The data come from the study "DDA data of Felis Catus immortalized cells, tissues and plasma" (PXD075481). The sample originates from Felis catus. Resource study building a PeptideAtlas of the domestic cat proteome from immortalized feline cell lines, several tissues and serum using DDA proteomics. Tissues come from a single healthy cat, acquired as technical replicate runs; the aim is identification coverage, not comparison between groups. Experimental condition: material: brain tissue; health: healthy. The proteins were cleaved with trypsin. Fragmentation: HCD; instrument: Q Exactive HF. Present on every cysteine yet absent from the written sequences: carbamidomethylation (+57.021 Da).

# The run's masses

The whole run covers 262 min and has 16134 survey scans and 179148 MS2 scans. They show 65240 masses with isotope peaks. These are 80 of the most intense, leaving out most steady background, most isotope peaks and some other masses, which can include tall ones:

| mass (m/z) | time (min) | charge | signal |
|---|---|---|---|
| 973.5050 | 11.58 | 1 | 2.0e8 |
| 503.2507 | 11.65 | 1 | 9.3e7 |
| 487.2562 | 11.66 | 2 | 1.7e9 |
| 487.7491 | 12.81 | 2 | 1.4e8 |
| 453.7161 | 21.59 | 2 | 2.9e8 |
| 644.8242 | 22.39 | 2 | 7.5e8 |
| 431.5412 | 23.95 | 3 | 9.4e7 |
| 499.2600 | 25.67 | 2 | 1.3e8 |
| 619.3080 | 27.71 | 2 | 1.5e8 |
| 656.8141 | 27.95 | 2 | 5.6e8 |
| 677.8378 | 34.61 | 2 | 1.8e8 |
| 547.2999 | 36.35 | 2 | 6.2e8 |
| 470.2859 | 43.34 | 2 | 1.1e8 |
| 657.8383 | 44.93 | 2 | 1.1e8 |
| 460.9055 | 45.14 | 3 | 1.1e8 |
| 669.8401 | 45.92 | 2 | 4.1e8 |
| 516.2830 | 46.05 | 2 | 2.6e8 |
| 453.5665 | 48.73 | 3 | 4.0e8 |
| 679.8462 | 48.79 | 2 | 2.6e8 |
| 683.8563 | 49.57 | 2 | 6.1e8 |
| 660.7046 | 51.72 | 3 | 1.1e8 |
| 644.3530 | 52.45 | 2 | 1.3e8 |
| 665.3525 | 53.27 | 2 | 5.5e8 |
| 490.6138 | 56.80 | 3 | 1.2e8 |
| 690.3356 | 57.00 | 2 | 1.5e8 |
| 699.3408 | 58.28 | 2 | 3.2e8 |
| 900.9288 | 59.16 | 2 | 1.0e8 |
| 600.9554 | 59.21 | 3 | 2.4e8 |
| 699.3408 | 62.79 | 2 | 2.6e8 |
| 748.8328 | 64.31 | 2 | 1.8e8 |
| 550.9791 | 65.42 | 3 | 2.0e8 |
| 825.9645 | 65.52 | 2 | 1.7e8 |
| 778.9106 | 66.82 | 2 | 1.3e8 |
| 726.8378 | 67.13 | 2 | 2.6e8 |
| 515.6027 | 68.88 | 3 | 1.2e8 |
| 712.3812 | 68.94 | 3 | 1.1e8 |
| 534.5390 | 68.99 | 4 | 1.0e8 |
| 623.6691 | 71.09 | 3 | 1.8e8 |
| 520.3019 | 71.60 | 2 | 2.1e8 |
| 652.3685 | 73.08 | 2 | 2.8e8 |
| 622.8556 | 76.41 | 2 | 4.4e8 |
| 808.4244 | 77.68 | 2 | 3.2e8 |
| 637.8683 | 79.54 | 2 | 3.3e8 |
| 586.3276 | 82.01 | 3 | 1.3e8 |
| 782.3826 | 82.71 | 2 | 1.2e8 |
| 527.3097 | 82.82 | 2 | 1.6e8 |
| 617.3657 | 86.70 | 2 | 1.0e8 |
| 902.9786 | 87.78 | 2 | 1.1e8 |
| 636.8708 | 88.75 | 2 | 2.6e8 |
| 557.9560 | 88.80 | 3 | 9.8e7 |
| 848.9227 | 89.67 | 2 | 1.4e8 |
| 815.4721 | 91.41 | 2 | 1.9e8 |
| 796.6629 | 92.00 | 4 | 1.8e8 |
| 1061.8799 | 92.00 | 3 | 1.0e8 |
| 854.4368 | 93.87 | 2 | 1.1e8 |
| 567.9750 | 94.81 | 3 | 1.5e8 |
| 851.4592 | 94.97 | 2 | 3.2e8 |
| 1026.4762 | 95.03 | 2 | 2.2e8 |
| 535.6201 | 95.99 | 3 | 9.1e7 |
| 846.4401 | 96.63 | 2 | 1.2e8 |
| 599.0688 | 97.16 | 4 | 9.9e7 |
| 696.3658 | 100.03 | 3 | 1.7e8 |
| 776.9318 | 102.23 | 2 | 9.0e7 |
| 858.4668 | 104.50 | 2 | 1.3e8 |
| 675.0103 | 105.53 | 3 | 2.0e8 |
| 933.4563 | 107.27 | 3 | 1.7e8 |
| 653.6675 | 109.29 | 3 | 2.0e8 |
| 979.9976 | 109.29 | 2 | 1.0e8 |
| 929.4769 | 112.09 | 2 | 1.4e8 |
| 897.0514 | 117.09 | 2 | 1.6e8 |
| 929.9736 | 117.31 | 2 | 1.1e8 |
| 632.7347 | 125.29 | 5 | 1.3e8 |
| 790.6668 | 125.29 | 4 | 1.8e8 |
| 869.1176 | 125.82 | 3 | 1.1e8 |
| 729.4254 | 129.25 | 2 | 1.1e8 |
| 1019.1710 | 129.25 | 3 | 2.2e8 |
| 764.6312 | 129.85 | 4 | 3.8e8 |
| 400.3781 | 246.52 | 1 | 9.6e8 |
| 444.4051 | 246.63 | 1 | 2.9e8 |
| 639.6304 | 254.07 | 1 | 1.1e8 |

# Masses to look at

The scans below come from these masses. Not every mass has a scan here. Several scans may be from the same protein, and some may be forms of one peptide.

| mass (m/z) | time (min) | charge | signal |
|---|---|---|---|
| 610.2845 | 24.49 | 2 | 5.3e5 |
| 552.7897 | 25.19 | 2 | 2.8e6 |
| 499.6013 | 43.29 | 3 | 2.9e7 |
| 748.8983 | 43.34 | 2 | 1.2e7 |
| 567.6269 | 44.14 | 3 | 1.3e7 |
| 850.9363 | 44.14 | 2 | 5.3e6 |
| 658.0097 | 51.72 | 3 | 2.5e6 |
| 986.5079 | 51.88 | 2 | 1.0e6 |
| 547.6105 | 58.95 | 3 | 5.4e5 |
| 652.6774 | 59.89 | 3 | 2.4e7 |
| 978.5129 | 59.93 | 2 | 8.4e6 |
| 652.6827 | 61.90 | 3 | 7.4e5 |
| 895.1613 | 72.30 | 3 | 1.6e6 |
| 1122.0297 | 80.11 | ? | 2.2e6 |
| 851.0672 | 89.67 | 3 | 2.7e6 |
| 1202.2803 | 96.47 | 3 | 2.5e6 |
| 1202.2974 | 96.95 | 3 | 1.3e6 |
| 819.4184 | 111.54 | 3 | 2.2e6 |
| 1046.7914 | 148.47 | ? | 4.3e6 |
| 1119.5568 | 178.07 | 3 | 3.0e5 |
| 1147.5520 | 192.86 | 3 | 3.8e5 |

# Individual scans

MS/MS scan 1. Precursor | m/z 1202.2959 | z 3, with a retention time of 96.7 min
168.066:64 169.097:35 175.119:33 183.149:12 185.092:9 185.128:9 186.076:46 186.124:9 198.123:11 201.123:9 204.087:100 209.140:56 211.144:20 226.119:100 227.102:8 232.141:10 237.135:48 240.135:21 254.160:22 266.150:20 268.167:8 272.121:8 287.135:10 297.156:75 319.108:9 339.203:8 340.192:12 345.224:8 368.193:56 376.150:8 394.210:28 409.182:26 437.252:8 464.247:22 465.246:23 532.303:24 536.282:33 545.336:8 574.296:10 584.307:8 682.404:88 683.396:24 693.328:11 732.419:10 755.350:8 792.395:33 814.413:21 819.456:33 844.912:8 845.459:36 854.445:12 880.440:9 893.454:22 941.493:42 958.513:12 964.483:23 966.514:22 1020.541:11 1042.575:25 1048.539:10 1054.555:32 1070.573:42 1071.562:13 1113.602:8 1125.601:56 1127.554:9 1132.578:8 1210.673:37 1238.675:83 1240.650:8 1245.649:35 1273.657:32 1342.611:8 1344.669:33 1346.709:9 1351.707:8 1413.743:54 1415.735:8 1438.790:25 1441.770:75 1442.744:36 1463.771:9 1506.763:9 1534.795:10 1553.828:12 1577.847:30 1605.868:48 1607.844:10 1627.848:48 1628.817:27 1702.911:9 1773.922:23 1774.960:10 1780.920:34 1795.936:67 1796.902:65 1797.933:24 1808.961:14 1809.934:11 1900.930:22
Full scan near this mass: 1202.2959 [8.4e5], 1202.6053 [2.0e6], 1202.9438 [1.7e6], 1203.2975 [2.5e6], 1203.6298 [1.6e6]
Suggested sequence: HVGDLGNVTAGKDGVANVSMEDSLIALSGDHSIIGR
Estimated confidence: 99%
From: Superoxide dismutase [Cu-Zn] (A0ABI7XFM9)
Peak identities: 175.119 y1, 209.140 a2, 232.141 y2, 237.135 b2, 272.121 internal-VGD, 345.224 y3, 409.182 b4, 545.336 y5, 682.404 y6, 693.328 b7, 792.395 b8, 854.445 y8, 893.454 b9, 941.493 y9, 964.483 b10, 1048.539 y20-H2O++, 1054.555 y10, 1125.601 y11, 1132.578 b12-NH3, 1238.675 y12, 1438.790 y14, 1553.828 y15, 1773.922 b19-H2O, 1795.936 y17-H2O, 1796.902 y17-NH3, 1900.930 y18

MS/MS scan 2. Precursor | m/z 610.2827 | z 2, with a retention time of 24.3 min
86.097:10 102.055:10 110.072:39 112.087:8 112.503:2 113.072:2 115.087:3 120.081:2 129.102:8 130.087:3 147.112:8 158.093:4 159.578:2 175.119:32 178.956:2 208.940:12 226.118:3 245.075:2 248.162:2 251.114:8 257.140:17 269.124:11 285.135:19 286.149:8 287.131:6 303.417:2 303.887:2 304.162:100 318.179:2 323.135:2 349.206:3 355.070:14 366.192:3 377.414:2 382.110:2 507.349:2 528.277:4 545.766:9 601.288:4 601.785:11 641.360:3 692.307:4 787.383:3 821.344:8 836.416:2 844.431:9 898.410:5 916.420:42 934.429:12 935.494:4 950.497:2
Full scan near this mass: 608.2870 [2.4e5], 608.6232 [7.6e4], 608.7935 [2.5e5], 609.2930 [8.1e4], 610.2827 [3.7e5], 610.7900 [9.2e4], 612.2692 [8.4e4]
Suggested sequence: not identified

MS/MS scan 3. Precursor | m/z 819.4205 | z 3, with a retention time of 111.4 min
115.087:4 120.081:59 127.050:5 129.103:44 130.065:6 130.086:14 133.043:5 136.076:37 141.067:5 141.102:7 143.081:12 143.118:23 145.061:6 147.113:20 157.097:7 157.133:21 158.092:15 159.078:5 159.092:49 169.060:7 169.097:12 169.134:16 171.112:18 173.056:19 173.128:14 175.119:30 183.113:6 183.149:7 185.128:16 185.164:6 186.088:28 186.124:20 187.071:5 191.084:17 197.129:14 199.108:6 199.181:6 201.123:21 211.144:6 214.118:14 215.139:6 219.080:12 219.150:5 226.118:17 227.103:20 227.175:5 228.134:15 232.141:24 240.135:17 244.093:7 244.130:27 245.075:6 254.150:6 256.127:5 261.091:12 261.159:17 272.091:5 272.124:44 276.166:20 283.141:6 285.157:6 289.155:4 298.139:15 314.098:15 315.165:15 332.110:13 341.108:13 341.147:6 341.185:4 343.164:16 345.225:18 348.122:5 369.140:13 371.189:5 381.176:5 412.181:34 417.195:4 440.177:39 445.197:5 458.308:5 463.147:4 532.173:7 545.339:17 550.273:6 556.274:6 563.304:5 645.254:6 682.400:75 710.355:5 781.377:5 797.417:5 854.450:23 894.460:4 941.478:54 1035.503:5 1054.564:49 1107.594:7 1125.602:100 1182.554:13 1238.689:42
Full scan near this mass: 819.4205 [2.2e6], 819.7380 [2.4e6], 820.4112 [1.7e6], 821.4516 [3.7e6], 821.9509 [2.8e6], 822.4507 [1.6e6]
Against scan 1, the neutral mass is about 1148.63 Da lighter. The peaks in common include that scan's y3, y5, y6, y8, y9, y10, y11 and y12.
Suggested sequence: DGVANVSMEDSLIALSGDHSIIGR
Estimated confidence: 99%
From: Superoxide dismutase [Cu-Zn] (A0ABI7XFM9)
Peak identities: 145.061 a2, 158.092 y1-NH3, 173.056 b2, 175.119 y1, 228.134 internal-GVA, 232.141 y2, 244.130 a3, 272.124 b3, 285.157 internal-VAN, 314.098 internal-EDS-H2O, 315.165 a4, 332.110 internal-EDS, 343.164 b4, 345.225 y3, 348.122 internal-SME, 440.177 b5-NH3, 445.197 internal-EDSL, 458.308 y4, 463.147 internal-SMED, 545.339 y5, 556.274 b6, 563.304 y11++, 682.400 y6, 854.450 y8, 941.478 y9, 1054.564 y10, 1107.594 y11-H2O, 1125.602 y11, 1238.689 y12

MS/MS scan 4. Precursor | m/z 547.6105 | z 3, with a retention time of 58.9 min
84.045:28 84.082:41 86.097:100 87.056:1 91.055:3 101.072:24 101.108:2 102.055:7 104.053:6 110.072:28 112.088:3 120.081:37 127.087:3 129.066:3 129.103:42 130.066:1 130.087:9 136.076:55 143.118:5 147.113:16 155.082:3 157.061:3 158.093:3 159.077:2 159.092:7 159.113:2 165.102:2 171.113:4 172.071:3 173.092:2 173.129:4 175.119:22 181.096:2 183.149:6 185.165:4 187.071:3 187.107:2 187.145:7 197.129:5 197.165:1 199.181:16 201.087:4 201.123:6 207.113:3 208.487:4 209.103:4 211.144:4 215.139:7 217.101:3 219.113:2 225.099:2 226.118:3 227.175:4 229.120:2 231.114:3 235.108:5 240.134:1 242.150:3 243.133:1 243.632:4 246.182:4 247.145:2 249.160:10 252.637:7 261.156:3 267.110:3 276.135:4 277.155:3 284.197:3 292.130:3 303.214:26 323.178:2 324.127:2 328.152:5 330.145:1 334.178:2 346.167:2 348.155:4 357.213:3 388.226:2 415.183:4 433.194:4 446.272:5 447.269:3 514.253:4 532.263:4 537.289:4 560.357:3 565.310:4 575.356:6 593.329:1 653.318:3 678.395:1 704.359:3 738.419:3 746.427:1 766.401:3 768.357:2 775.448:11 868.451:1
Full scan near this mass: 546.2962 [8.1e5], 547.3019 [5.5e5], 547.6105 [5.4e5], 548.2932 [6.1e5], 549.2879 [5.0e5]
Suggested sequence: HAHSVLQFQFAEVK
Estimated confidence: 90%
From: LRR binding FLII interacting protein 1 (LRRFIP1, A0ABI7WZS2)
Peak identities: 84.045 imm(E-H2O), 84.082 imm(K-NH3), 86.097 imm(L/I), 101.072 imm(Q), 101.108 imm(K), 102.055 imm(E), 110.072 imm(H), 120.081 imm(F), 129.103 y1-H2O, 130.087 y1-NH3, 147.113 y1, 209.103 b2, 217.101 b4++, 246.182 y2, 323.178 b6++, 328.152 b3-H2O, 330.145 internal-FAE-H2O, 346.167 b3, 348.155 internal-FAE, 357.213 y3-H2O, 415.183 b4-H2O, 433.194 b4, 514.253 b5-H2O, 532.263 b5, 593.329 y5, 704.359 y6-NH3, 868.451 y7

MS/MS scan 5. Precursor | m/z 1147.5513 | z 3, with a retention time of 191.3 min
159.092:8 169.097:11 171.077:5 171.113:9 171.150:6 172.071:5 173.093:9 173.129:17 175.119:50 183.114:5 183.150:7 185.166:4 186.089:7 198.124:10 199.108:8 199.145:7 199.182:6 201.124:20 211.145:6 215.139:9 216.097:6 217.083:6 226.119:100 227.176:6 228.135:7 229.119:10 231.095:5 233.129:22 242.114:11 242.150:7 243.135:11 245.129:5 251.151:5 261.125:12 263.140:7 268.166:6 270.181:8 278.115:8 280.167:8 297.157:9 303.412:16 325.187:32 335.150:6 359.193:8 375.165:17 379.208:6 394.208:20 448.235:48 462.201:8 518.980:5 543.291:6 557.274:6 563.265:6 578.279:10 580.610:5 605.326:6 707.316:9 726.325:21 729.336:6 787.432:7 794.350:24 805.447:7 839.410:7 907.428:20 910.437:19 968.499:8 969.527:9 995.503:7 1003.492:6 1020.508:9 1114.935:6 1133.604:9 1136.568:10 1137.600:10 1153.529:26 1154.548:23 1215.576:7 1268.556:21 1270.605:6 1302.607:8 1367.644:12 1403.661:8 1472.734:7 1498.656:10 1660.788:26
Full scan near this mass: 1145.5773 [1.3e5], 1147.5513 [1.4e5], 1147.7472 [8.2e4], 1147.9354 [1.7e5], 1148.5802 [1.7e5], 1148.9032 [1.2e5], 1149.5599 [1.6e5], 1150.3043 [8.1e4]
Suggested sequence: VYSGENIFCPQENTEEALLLLLISESMANR
Estimated confidence: 90%
From: Tetratricopeptide repeat protein 7 N-terminal domain-containing protein (TTC7B, A0ABI7Z9F3)
Peak identities: 175.119 y1, 245.129 b2-H2O, 263.140 b2, 578.279 y5, 707.316 y6, 794.350 y7, 907.428 y8, 910.437 b8, 1003.492 y9-NH3, 1020.508 y9, 1133.604 y10, 1137.600 y20++

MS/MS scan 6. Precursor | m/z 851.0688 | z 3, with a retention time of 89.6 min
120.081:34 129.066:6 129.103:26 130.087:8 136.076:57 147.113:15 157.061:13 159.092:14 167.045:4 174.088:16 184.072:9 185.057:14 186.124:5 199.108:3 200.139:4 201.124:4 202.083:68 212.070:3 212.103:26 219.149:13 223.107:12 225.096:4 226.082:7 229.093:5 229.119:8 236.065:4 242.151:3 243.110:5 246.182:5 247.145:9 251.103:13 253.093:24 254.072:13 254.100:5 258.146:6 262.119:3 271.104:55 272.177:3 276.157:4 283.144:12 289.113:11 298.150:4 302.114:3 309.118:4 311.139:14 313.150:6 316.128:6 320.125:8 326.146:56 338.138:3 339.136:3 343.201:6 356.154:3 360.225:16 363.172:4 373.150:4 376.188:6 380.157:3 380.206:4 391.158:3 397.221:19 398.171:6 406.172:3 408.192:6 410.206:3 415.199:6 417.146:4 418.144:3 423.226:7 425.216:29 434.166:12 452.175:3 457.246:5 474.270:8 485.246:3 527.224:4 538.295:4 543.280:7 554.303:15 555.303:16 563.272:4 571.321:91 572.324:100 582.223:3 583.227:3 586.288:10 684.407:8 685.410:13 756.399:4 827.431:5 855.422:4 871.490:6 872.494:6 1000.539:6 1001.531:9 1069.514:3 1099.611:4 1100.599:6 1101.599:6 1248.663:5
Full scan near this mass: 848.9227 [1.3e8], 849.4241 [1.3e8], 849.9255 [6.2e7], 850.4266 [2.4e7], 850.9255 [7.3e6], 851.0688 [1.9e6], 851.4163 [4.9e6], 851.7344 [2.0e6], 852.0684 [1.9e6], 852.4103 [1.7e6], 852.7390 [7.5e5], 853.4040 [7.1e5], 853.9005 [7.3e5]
Suggested sequence: AKDLDPTNMTYMTNQAAVYFEK
Estimated confidence: 90%
From: Stress-induced-phosphoprotein 1 (STIP1, A0ABI8AM07)
Peak identities: 120.081 imm(F), 129.103 y1-H2O, 130.087 y1-NH3, 136.076 imm(Y), 147.113 y1, 200.139 b2, 258.146 y2-H2O, 276.157 y2, 423.226 y3, 543.280 b5, 586.288 y4, 756.399 y6, 827.431 y7, 855.422 b8

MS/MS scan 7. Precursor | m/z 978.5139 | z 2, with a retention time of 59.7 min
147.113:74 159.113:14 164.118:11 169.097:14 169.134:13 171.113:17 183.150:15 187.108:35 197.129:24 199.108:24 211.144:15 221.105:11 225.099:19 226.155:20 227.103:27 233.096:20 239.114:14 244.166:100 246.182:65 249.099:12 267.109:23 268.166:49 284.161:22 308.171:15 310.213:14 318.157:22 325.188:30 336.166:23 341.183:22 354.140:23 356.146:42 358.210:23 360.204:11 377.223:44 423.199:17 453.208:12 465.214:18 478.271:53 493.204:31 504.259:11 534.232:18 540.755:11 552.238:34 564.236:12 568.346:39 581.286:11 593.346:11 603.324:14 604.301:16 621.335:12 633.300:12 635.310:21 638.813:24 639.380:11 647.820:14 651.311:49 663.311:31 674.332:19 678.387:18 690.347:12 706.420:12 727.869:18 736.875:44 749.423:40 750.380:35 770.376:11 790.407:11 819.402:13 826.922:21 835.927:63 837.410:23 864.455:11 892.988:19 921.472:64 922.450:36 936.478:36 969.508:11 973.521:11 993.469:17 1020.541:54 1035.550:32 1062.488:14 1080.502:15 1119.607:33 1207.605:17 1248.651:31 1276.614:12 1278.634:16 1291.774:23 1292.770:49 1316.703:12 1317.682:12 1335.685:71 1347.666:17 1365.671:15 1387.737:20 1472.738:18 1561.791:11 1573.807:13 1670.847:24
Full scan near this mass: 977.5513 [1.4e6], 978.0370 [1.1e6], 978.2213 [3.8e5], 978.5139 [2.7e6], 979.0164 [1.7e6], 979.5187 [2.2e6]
Suggested sequence: VSVPTHSEVVGDASLTMVK
Estimated confidence: 99%
From: Versican core protein (VCAN, A0ABI7Z9G7)
Peak identities: 147.113 y1, 159.113 a2, 169.097 b2-H2O, 169.134 internal-VP-CO, 187.108 b2, 197.129 internal-VP, 199.108 internal-PT, 221.105 internal-TH-H2O, 225.099 internal-HS, 233.096 internal-TM, 239.114 internal-TH, 246.182 y2, 268.166 b3-H2O, 284.161 internal-SVP, 318.157 internal-PTH-H2O, 336.166 internal-PTH, 354.140 internal-HSE, 377.223 y3, 423.199 internal-PTHS, 453.208 internal-HSEV, 478.271 y4, 593.346 a6, 603.324 b6-H2O, 604.301 b12++, 621.335 b6, 651.311 internal-PTHSEV, 674.332 b14-H2O++, 678.387 y6, 727.869 y14-H2O++, 736.875 y14++, 749.423 y7, 790.407 b16++, 819.402 b8-H2O, 826.922 y16-H2O++, 835.927 y16++, 837.410 b8, 864.455 y8, 921.472 y9, 936.478 b9, 969.508 precursor-H2O++, 1020.541 y10, 1035.550 b10, 1119.607 y11, 1207.605 b12, 1248.651 y12, 1278.634 b13, 1317.682 y13-H2O, 1335.685 y13, 1347.666 b14-H2O, 1365.671 b14, 1472.738 y14, 1561.791 b16-H2O, 1670.847 y16
Probably co-isolated: VAPEEHPVLLTEAPLNPK/2 at m/z 977.54, with 171.113 b2, 244.166 y2, 358.210 y3, 568.346 y5, 639.380 y6, 663.311 b6

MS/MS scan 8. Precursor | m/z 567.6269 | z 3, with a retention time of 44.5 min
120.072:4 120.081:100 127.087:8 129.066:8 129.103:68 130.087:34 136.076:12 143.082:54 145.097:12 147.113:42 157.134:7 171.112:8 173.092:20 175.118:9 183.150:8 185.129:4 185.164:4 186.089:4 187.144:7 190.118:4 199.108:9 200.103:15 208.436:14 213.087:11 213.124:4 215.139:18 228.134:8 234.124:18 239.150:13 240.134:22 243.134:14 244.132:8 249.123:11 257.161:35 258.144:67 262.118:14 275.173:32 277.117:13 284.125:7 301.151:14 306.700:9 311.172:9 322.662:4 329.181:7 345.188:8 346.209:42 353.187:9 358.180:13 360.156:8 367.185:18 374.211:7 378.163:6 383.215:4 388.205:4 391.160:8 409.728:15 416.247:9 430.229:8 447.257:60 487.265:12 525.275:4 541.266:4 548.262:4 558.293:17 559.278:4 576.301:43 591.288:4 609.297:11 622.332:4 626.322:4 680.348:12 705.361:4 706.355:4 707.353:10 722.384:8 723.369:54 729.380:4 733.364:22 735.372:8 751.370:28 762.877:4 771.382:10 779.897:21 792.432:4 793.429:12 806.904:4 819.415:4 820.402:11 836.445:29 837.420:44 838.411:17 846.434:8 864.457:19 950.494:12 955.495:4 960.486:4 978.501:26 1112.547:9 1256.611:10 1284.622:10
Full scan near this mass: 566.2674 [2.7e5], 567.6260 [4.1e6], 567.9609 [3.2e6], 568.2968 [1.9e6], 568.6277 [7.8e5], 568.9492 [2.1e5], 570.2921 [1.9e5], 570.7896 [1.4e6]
Suggested sequence: AATSRYTLNFETAQK
Estimated confidence: 99%
From: Versican core protein (VCAN, A0ABI7Z9G7)
Peak identities: 120.081 imm(F), 129.103 y1-H2O, 130.087 y1-NH3, 136.076 imm(Y), 143.082 b2, 145.097 internal-AT-CO, 147.113 y1, 173.092 internal-AT, 187.144 internal-TL-CO, 200.103 internal-AQ, 215.139 internal-TL, 228.134 internal-LN, 234.124 internal-NF-CO, 244.132 b3, 249.123 internal-FE-CO, 257.161 y2-H2O, 258.144 y2-NH3, 262.118 internal-NF, 275.173 y2, 277.117 internal-FE, 301.151 internal-TAQ, 329.181 y3-NH3, 345.188 internal-TSR, 346.209 y3, 353.187 y6-H2O++, 367.185 b7-H2O++, 391.160 internal-NFE, 430.229 y4-NH3, 447.257 y4, 487.265 b5, 558.293 y5-H2O, 559.278 y5-NH3, 576.301 y5, 705.361 y6-H2O, 723.369 y6, 729.380 y12++, 733.364 b7-H2O, 751.370 b7, 771.382 y13-NH3++, 779.897 y13++, 806.904 y14-NH3++, 837.420 y7, 864.457 b8, 950.494 y8, 960.486 b9-H2O, 978.501 b9

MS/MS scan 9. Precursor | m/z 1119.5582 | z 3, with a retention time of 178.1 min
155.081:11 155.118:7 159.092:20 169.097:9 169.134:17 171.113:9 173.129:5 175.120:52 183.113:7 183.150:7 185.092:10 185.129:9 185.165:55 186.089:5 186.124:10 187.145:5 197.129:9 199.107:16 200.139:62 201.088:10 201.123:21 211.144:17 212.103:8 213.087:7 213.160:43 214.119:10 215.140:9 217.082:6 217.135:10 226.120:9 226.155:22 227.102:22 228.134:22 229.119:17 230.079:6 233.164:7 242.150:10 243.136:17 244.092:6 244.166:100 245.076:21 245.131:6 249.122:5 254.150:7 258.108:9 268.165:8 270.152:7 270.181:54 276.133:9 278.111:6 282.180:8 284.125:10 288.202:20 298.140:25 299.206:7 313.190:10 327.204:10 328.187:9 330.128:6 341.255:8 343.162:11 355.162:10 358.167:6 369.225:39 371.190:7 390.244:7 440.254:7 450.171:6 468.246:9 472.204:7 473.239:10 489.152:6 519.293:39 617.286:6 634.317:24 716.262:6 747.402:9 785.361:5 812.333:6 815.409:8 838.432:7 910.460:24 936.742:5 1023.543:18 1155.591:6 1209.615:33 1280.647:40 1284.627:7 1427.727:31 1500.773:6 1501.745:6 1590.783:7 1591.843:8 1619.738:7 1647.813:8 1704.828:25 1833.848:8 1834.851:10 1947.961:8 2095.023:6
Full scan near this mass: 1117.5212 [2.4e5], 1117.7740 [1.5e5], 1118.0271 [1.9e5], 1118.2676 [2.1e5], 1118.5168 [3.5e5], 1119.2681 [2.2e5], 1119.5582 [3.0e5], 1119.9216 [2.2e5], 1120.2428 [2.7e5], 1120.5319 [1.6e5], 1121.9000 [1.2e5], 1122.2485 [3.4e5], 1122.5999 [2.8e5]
Suggested sequence: LVGVGPEALGLQEFLEGGYFAGELYLDESKR
Estimated confidence: 99%
From: Peroxiredoxin like 2B (PRXL2B, A0ABI7ZA04)
Peak identities: 175.120 y1, 185.165 a2, 213.160 b2, 214.119 internal-GVG, 242.150 internal-ALG, 244.092 internal-EGG, 254.150 internal-VGP, 258.108 internal-AGE, 270.181 b3, 276.133 internal-FAG, 284.125 internal-GPE, 298.140 internal-PEA, 313.190 internal-VGVG, 355.162 internal-GPEA, 390.244 y3, 468.246 internal-PEALG, 519.293 y4, 617.286 y5-NH3, 634.317 y5, 747.402 y6, 815.409 y14-H2O++, 910.460 y7, 1023.543 y8, 1209.615 y10, 1280.647 y11, 1427.727 y12, 1590.783 y13, 1647.813 y14, 1704.828 y15, 1833.848 y16, 1834.851 y16 isotope

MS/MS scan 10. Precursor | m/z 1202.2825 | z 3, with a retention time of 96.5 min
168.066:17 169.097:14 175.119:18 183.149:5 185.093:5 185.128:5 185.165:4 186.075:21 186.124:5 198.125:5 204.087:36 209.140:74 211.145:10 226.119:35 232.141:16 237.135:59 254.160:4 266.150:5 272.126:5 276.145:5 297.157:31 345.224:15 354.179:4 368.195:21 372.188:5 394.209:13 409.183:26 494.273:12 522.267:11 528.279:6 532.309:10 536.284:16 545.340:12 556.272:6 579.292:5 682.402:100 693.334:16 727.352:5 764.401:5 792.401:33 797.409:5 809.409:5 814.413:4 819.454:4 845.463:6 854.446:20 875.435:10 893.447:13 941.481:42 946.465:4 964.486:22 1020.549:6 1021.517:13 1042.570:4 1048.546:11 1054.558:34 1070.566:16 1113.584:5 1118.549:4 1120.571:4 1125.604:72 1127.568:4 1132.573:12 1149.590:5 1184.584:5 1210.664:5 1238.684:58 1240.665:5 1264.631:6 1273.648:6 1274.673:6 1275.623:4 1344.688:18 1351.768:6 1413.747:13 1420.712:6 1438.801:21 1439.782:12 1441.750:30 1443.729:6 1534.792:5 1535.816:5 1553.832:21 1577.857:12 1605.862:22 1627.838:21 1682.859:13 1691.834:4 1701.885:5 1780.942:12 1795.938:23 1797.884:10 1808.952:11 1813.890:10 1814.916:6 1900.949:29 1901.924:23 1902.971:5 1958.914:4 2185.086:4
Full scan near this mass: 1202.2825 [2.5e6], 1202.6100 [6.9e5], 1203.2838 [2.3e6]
Same precursor as scan 1 and at about the same time. Shared peaks include scan 1's y8, y9, y10, y11, y12, y14, y15 and y18.
Suggested sequence: HVGDLGNVTAGKDGVANVSMEDSLIALSGDHSIIGR
Estimated confidence: 99%
From: Superoxide dismutase [Cu-Zn] (A0ABI7XFM9)
Peak identities: 175.119 y1, 185.128 internal-IA, 186.124 internal-GK, 209.140 a2, 232.141 y2, 237.135 b2, 272.126 internal-VGD, 276.145 b3-H2O, 345.224 y3, 372.188 internal-GNVT, 409.183 b4, 494.273 a5, 522.267 b5, 545.340 y5, 579.292 b6, 682.402 y6, 693.334 b7, 764.401 a8, 792.401 b8, 854.446 y8, 875.435 b9-H2O, 893.447 b9, 941.481 y9, 946.465 b10-H2O, 964.486 b10, 1021.517 b11, 1054.558 y10, 1125.604 y11, 1132.573 b12-NH3, 1149.590 b12, 1238.684 y12, 1264.631 b13, 1351.768 y13, 1420.712 b15, 1438.801 y14, 1535.816 y15-H2O, 1553.832 y15, 1682.859 y16, 1900.949 y18, 2185.086 y21

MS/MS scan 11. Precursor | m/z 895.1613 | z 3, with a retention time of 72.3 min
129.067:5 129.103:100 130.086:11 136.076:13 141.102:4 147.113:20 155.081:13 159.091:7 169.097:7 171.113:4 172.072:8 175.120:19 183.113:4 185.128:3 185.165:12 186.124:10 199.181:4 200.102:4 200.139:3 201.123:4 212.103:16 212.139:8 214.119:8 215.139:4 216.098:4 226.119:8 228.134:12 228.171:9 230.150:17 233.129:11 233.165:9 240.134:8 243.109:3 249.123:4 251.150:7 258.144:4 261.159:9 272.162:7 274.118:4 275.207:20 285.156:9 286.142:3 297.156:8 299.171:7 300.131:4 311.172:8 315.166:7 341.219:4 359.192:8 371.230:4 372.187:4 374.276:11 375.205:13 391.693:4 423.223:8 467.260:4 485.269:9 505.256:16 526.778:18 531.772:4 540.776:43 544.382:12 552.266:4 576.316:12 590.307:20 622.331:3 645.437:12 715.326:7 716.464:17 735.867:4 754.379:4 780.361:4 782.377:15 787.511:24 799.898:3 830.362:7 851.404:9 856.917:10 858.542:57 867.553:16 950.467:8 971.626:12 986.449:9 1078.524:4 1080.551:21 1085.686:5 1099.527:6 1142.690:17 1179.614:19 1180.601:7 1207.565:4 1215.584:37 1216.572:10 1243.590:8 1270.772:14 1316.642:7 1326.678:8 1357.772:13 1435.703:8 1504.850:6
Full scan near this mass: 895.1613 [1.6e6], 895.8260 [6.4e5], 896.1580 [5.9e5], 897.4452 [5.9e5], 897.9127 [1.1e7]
Suggested sequence: TKEQASHLGGAVFSGAGNIAAATGLVKK
Estimated confidence: 99%
From: Beta-synuclein (SNCB, A0ABI7ZH18)
Peak identities: 129.067 internal-GA, 129.103 y1-H2O, 130.086 y1-NH3, 147.113 y1, 171.113 internal-LG, 172.072 internal-GN, 185.128 internal-IA, 200.102 internal-QA, 200.139 internal-NI-CO, 212.139 b2-H2O, 214.119 internal-AAA, 216.098 internal-SGA, 228.134 internal-NI, 228.171 internal-VK, 230.150 b2, 240.134 internal-KE-H2O, 243.109 internal-AGN, 251.150 internal-HL, 258.144 internal-KE, 272.162 internal-TGL, 275.207 y2, 285.156 internal-GNI, 299.171 internal-NIA, 300.131 internal-GAGN, 315.166 internal-AAAT, 359.192 b3, 371.230 internal-TGLV, 374.276 y3, 375.205 internal-GAVF, 391.693 b7++, 505.256 b10++, 531.772 b11-H2O++, 540.776 b11++, 544.382 y5, 590.307 b12++, 645.437 y6, 716.464 y7, 735.867 b15++, 754.379 a7, 782.377 b7, 787.511 y8, 799.898 b17++, 856.917 b18++, 858.542 y9, 971.626 y10, 1080.551 b11, 1142.690 y12, 1179.614 b12, 1326.678 b13, 1357.772 y15, 1504.850 y16

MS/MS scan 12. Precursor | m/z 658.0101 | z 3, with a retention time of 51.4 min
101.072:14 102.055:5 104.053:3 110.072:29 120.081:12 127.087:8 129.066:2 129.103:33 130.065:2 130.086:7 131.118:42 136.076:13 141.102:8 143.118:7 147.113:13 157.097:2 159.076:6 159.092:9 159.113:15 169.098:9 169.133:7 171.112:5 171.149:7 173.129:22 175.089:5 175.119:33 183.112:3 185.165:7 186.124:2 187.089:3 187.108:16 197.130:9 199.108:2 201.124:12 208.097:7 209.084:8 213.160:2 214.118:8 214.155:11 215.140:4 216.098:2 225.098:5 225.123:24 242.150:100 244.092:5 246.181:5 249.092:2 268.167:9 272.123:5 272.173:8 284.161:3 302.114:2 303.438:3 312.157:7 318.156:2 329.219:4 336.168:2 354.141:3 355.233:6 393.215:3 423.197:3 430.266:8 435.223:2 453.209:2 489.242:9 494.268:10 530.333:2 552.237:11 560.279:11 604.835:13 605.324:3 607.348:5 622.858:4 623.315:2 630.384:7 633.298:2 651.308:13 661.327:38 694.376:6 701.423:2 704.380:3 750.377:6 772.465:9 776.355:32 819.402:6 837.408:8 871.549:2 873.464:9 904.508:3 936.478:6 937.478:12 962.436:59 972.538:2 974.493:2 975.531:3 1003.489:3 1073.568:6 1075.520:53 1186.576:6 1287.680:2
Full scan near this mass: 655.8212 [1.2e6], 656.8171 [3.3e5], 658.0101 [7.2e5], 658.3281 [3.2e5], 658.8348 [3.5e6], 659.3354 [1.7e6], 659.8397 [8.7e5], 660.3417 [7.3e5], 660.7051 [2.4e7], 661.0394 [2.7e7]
Against scan 7, the neutral mass is about 16.00 Da heavier. Shared peaks include scan 7's b2, b8, b9, y1 and y2. Moved by the same mass: that scan's y3 to 393.215, y4 to 494.268, y6 to 694.376, y9 to 937.478.
Suggested sequence: VSVPTHSEVVGDASLTM[Oxidation]VK
Estimated confidence: 99%
From: Versican core protein (VCAN, A0ABI7Z9G7)
Peak identities: 102.055 imm(E), 104.053 imm(M), 110.072 imm(H), 129.103 y1-H2O, 130.086 y1-NH3, 147.113 y1, 159.113 a2, 169.098 b2-H2O, 187.108 b2, 246.181 y2, 268.167 b3-H2O, 329.219 y3-CH4SO, 393.215 y3, 430.266 y4-CH4SO, 494.268 y4, 607.348 y5, 630.384 y6-CH4SO, 694.376 y6, 701.423 y7-CH4SO, 819.402 b8-H2O, 837.408 b8, 873.464 y9-CH4SO, 936.478 b9, 937.478 y9, 972.538 y10-CH4SO, 1287.680 y13-CH4SO

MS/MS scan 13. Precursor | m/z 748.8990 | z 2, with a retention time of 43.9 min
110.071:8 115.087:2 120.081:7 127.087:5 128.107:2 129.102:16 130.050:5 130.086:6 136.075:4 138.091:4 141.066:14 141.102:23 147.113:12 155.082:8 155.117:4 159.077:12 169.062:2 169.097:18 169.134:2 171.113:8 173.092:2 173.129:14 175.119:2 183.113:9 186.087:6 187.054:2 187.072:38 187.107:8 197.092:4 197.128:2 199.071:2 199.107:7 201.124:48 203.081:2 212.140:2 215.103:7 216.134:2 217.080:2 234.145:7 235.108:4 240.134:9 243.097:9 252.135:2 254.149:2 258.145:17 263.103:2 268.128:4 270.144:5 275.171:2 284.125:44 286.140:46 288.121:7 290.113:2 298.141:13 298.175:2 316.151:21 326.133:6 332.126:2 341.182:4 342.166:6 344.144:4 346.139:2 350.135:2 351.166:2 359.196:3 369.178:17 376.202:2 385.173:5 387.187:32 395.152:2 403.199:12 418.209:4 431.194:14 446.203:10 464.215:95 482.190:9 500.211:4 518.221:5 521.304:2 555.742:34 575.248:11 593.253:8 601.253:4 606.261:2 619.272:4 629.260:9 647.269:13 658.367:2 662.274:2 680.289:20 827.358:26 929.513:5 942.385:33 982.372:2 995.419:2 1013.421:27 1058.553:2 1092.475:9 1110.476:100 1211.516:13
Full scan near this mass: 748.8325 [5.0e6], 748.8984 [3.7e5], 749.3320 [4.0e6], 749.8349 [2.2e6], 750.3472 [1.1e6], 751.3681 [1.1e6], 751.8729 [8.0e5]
Suggested sequence: GQGPVEGTIHFVQK
Estimated confidence: 90%
From: Superoxide dismutase [Cu-Zn] (A0ABI7XFM9)
Peak identities: 110.071 imm(H), 120.081 imm(F), 129.102 y1-H2O, 130.086 y1-NH3, 147.113 y1, 169.062 b2-NH3, 186.087 b2, 258.145 y2-NH3, 275.171 y2, 521.304 y4, 658.367 y5, 929.513 y8, 1058.553 y9

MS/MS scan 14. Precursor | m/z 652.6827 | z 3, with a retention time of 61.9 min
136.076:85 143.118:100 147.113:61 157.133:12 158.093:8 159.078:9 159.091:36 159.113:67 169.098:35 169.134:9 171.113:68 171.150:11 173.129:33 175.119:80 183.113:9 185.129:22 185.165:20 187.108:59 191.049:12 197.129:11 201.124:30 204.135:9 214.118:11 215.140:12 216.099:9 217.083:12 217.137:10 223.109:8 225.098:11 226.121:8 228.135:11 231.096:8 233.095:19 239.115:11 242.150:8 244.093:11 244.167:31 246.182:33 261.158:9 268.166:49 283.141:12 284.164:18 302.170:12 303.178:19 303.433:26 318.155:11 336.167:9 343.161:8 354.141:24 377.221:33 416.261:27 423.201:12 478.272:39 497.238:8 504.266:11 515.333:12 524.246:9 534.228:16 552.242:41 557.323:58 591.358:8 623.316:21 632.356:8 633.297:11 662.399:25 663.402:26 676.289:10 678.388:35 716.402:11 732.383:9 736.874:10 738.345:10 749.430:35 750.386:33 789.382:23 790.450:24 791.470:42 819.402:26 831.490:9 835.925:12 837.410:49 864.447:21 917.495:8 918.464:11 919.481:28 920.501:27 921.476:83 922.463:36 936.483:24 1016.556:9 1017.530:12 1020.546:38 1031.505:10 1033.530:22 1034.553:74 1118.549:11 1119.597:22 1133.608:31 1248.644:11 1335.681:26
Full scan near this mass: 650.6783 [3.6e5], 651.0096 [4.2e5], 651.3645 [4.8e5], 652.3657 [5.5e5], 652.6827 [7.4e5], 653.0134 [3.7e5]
Same neutral mass as scan 7, in a different charge state, but 2 min later. Shared peaks include that scan's y8, y9, y10, y11, y12, y13, y14++ and y16++.
Suggested sequence: VSVPTHSEVVGDASLTMVK
Estimated confidence: 99%
From: Versican core protein (VCAN, A0ABI7Z9G7)
Peak identities: 147.113 y1, 159.113 a2, 169.098 b2-H2O, 187.108 b2, 244.093 internal-GDA, 246.182 y2, 268.166 b3-H2O, 302.170 b6-H2O++, 318.155 internal-PTH-H2O, 336.167 internal-PTH, 343.161 internal-VGDA, 354.141 internal-HSE, 377.221 y3, 423.201 internal-PTHS, 478.272 y4, 552.242 internal-PTHSE, 591.358 y5, 678.388 y6, 732.383 y7-NH3, 736.874 y14++, 749.430 y7, 819.402 b8-H2O, 835.925 y16++, 837.410 b8, 864.447 y8, 918.464 b9-H2O, 921.476 y9, 936.483 b9, 1017.530 b10-H2O, 1020.546 y10, 1119.597 y11, 1248.644 y12, 1335.681 y13

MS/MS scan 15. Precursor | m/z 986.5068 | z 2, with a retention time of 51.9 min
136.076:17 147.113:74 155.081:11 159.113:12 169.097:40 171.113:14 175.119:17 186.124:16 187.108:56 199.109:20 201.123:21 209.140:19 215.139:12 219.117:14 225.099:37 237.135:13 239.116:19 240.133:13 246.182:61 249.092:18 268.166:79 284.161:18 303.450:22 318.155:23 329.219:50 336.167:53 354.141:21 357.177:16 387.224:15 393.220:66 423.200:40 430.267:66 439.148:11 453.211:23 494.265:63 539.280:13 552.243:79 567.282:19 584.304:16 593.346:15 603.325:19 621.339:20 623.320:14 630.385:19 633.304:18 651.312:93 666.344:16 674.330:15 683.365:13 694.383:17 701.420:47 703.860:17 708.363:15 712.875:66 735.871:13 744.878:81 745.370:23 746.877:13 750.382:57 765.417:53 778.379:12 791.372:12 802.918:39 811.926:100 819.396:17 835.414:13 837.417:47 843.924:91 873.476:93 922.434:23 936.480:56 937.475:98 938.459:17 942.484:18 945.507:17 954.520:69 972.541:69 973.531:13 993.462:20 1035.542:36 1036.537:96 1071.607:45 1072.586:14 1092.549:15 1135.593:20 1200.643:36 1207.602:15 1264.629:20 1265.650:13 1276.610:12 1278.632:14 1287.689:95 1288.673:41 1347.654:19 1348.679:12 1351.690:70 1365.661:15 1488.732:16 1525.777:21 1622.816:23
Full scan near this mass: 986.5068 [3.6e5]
The same neutral mass as scan 12, in a different charge state. Shared peaks include that scan's b8, b9, y1, y2, y3, y4, y6 and y9.
Suggested sequence: VSVPTHSEVVGDASLTM[Oxidation]VK
Estimated confidence: 99%
From: Versican core protein (VCAN, A0ABI7Z9G7)
Peak identities: 147.113 y1, 159.113 a2, 169.097 b2-H2O, 171.113 internal-PT-CO, 187.108 b2, 199.109 internal-PT, 201.123 internal-SL, 215.139 internal-LT, 225.099 internal-HS, 239.116 internal-TH, 246.182 y2, 249.092 internal-TM[Oxidation], 268.166 b3-H2O, 284.161 internal-SVP, 318.155 internal-PTH-H2O, 329.219 y3-CH4SO, 336.167 internal-PTH, 354.141 internal-HSE, 393.220 y3, 423.200 internal-PTHS, 430.267 y4-CH4SO, 453.211 internal-HSEV, 494.265 y4, 552.243 internal-PTHSE, 593.346 a6, 603.325 b6-H2O, 621.339 b6, 630.385 y6-CH4SO, 651.312 internal-PTHSEV, 674.330 b14-H2O++, 694.383 y6, 701.420 y7-CH4SO, 708.363 b7, 712.875 y14-CH4SO++, 735.871 y14-H2O++, 744.878 y14++, 765.417 y7, 811.926 y16-CH4SO++, 819.396 b8-H2O, 835.414 y16-NH3++, 837.417 b8, 843.924 y16++, 936.480 b9, 937.475 y9, 972.541 y10-CH4SO, 1035.542 b10, 1036.537 y10, 1071.607 y11-CH4SO, 1092.549 b11, 1135.593 y11, 1200.643 y12-CH4SO, 1207.602 b12, 1264.629 y12, 1278.632 b13, 1287.689 y13-CH4SO, 1347.654 b14-H2O, 1351.690 y13, 1365.661 b14, 1488.732 y14

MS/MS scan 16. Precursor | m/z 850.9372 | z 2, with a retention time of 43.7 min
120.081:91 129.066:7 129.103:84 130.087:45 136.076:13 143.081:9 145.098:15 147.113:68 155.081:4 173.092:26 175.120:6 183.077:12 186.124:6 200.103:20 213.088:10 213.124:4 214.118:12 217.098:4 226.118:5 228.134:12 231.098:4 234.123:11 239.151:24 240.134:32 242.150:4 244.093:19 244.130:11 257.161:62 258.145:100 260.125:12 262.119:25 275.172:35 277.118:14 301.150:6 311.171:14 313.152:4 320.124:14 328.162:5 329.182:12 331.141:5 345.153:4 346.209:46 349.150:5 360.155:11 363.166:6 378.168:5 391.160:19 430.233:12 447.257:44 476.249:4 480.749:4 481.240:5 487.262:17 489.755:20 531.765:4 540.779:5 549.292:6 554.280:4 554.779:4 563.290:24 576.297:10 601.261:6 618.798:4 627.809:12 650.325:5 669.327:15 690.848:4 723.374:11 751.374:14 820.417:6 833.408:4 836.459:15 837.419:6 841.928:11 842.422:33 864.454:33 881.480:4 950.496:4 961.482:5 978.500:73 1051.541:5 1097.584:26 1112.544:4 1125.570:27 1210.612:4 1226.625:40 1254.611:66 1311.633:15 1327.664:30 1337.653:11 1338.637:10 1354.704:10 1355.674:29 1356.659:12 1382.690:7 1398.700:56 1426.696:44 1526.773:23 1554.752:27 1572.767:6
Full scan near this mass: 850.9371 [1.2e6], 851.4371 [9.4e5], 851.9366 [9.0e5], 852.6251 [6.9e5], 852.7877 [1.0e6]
Same neutral mass as scan 8, in a different charge state. Shared peaks include scan 8's y1, y2, y3, y4, y5, y6, y7 and y8.
Suggested sequence: AATSRYTLNFETAQK
Estimated confidence: 99%
From: Versican core protein (VCAN, A0ABI7Z9G7)
Peak identities: 120.081 imm(F), 129.103 y1-H2O, 130.087 y1-NH3, 136.076 imm(Y), 143.081 b2, 145.098 internal-AT-CO, 147.113 y1, 155.081 internal-AT-H2O, 173.092 internal-AT, 200.103 internal-AQ, 213.088 internal-ET-H2O, 226.118 b3-H2O, 228.134 internal-LN, 231.098 internal-ET, 234.123 internal-NF-CO, 244.130 b3, 257.161 y2-H2O, 258.145 y2-NH3, 260.125 internal-ATS, 262.119 internal-NF, 275.172 y2, 277.118 internal-FE, 301.150 internal-TAQ, 313.152 b4-H2O, 329.182 y3-NH3, 346.209 y3, 360.155 internal-FET-H2O, 378.168 internal-FET, 391.160 internal-NFE, 430.233 y4-NH3, 447.257 y4, 476.249 internal-TLNF, 480.749 b9-H2O++, 481.240 b9-NH3++, 487.262 b5, 489.755 b9++, 554.280 b10-H2O++, 554.779 b10-NH3++, 563.290 b10++, 576.297 y5, 618.798 b11-H2O++, 627.809 b11++, 650.325 b6, 669.327 b12-H2O++, 723.374 y6, 751.374 b7, 836.459 a8, 837.419 y7, 841.928 precursor-H2O++, 842.422 precursor-NH3++, 864.454 b8, 950.496 y8, 961.482 b9-NH3, 978.500 b9, 1051.541 y9, 1125.570 b10, 1226.625 a11, 1254.611 b11, 1327.664 a12, 1337.653 b12-H2O, 1338.637 b12-NH3, 1355.674 b12, 1398.700 a13, 1426.696 b13, 1554.752 b14

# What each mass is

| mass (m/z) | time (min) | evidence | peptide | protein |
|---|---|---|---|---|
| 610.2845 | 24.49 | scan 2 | no label | - |
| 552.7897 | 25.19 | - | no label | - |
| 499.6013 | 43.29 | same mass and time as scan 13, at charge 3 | GQGPVEGTIHFVQK | Superoxide dismutase [Cu-Zn] (A0ABI7XFM9) |
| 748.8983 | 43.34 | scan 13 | GQGPVEGTIHFVQK | Superoxide dismutase [Cu-Zn] (A0ABI7XFM9) |
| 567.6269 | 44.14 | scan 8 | AATSRYTLNFETAQK | VCAN |
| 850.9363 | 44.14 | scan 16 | AATSRYTLNFETAQK | VCAN |
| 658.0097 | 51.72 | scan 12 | VSVPTHSEVVGDASLTM[Oxidation]VK | VCAN |
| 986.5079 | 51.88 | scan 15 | VSVPTHSEVVGDASLTM[Oxidation]VK | VCAN |
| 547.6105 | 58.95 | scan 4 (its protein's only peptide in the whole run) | HAHSVLQFQFAEVK | LRRFIP1 (rests on one peptide) |
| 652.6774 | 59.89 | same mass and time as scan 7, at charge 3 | VSVPTHSEVVGDASLTMVK | VCAN |
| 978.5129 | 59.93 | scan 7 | VSVPTHSEVVGDASLTMVK | VCAN |
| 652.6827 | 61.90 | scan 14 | VSVPTHSEVVGDASLTMVK | VCAN |
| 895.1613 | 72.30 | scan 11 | TKEQASHLGGAVFSGAGNIAAATGLVKK | SNCB |
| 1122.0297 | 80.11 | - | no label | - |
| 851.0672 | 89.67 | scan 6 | AKDLDPTNMTYMTNQAAVYFEK | STIP1 |
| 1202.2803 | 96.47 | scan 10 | HVGDLGNVTAGKDGVANVSMEDSLIALSGDHSIIGR | Superoxide dismutase [Cu-Zn] (A0ABI7XFM9) |
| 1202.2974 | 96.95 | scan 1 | HVGDLGNVTAGKDGVANVSMEDSLIALSGDHSIIGR | Superoxide dismutase [Cu-Zn] (A0ABI7XFM9) |
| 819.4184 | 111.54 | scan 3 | DGVANVSMEDSLIALSGDHSIIGR | Superoxide dismutase [Cu-Zn] (A0ABI7XFM9) |
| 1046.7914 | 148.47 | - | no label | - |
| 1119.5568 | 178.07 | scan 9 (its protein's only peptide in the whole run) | LVGVGPEALGLQEFLEGGYFAGELYLDESKR | PRXL2B (rests on one peptide) |
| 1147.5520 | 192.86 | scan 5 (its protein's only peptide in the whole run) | VYSGENIFCPQENTEEALLLLLISESMANR | TTC7B (rests on one peptide) |

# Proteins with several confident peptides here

- Scans 1, 3, 10 and 13: 3 peptides of Superoxide dismutase [Cu-Zn] (A0ABI7XFM9). These scans cover residues 11-24 and 95-130 of its 168 residues.
- Scans 7, 8, 12, 14, 15 and 16: 2 peptides of Versican core protein (VCAN, A0ABI7Z9G7). These scans cover residues 102-120 and 157-171 of its 3425 residues.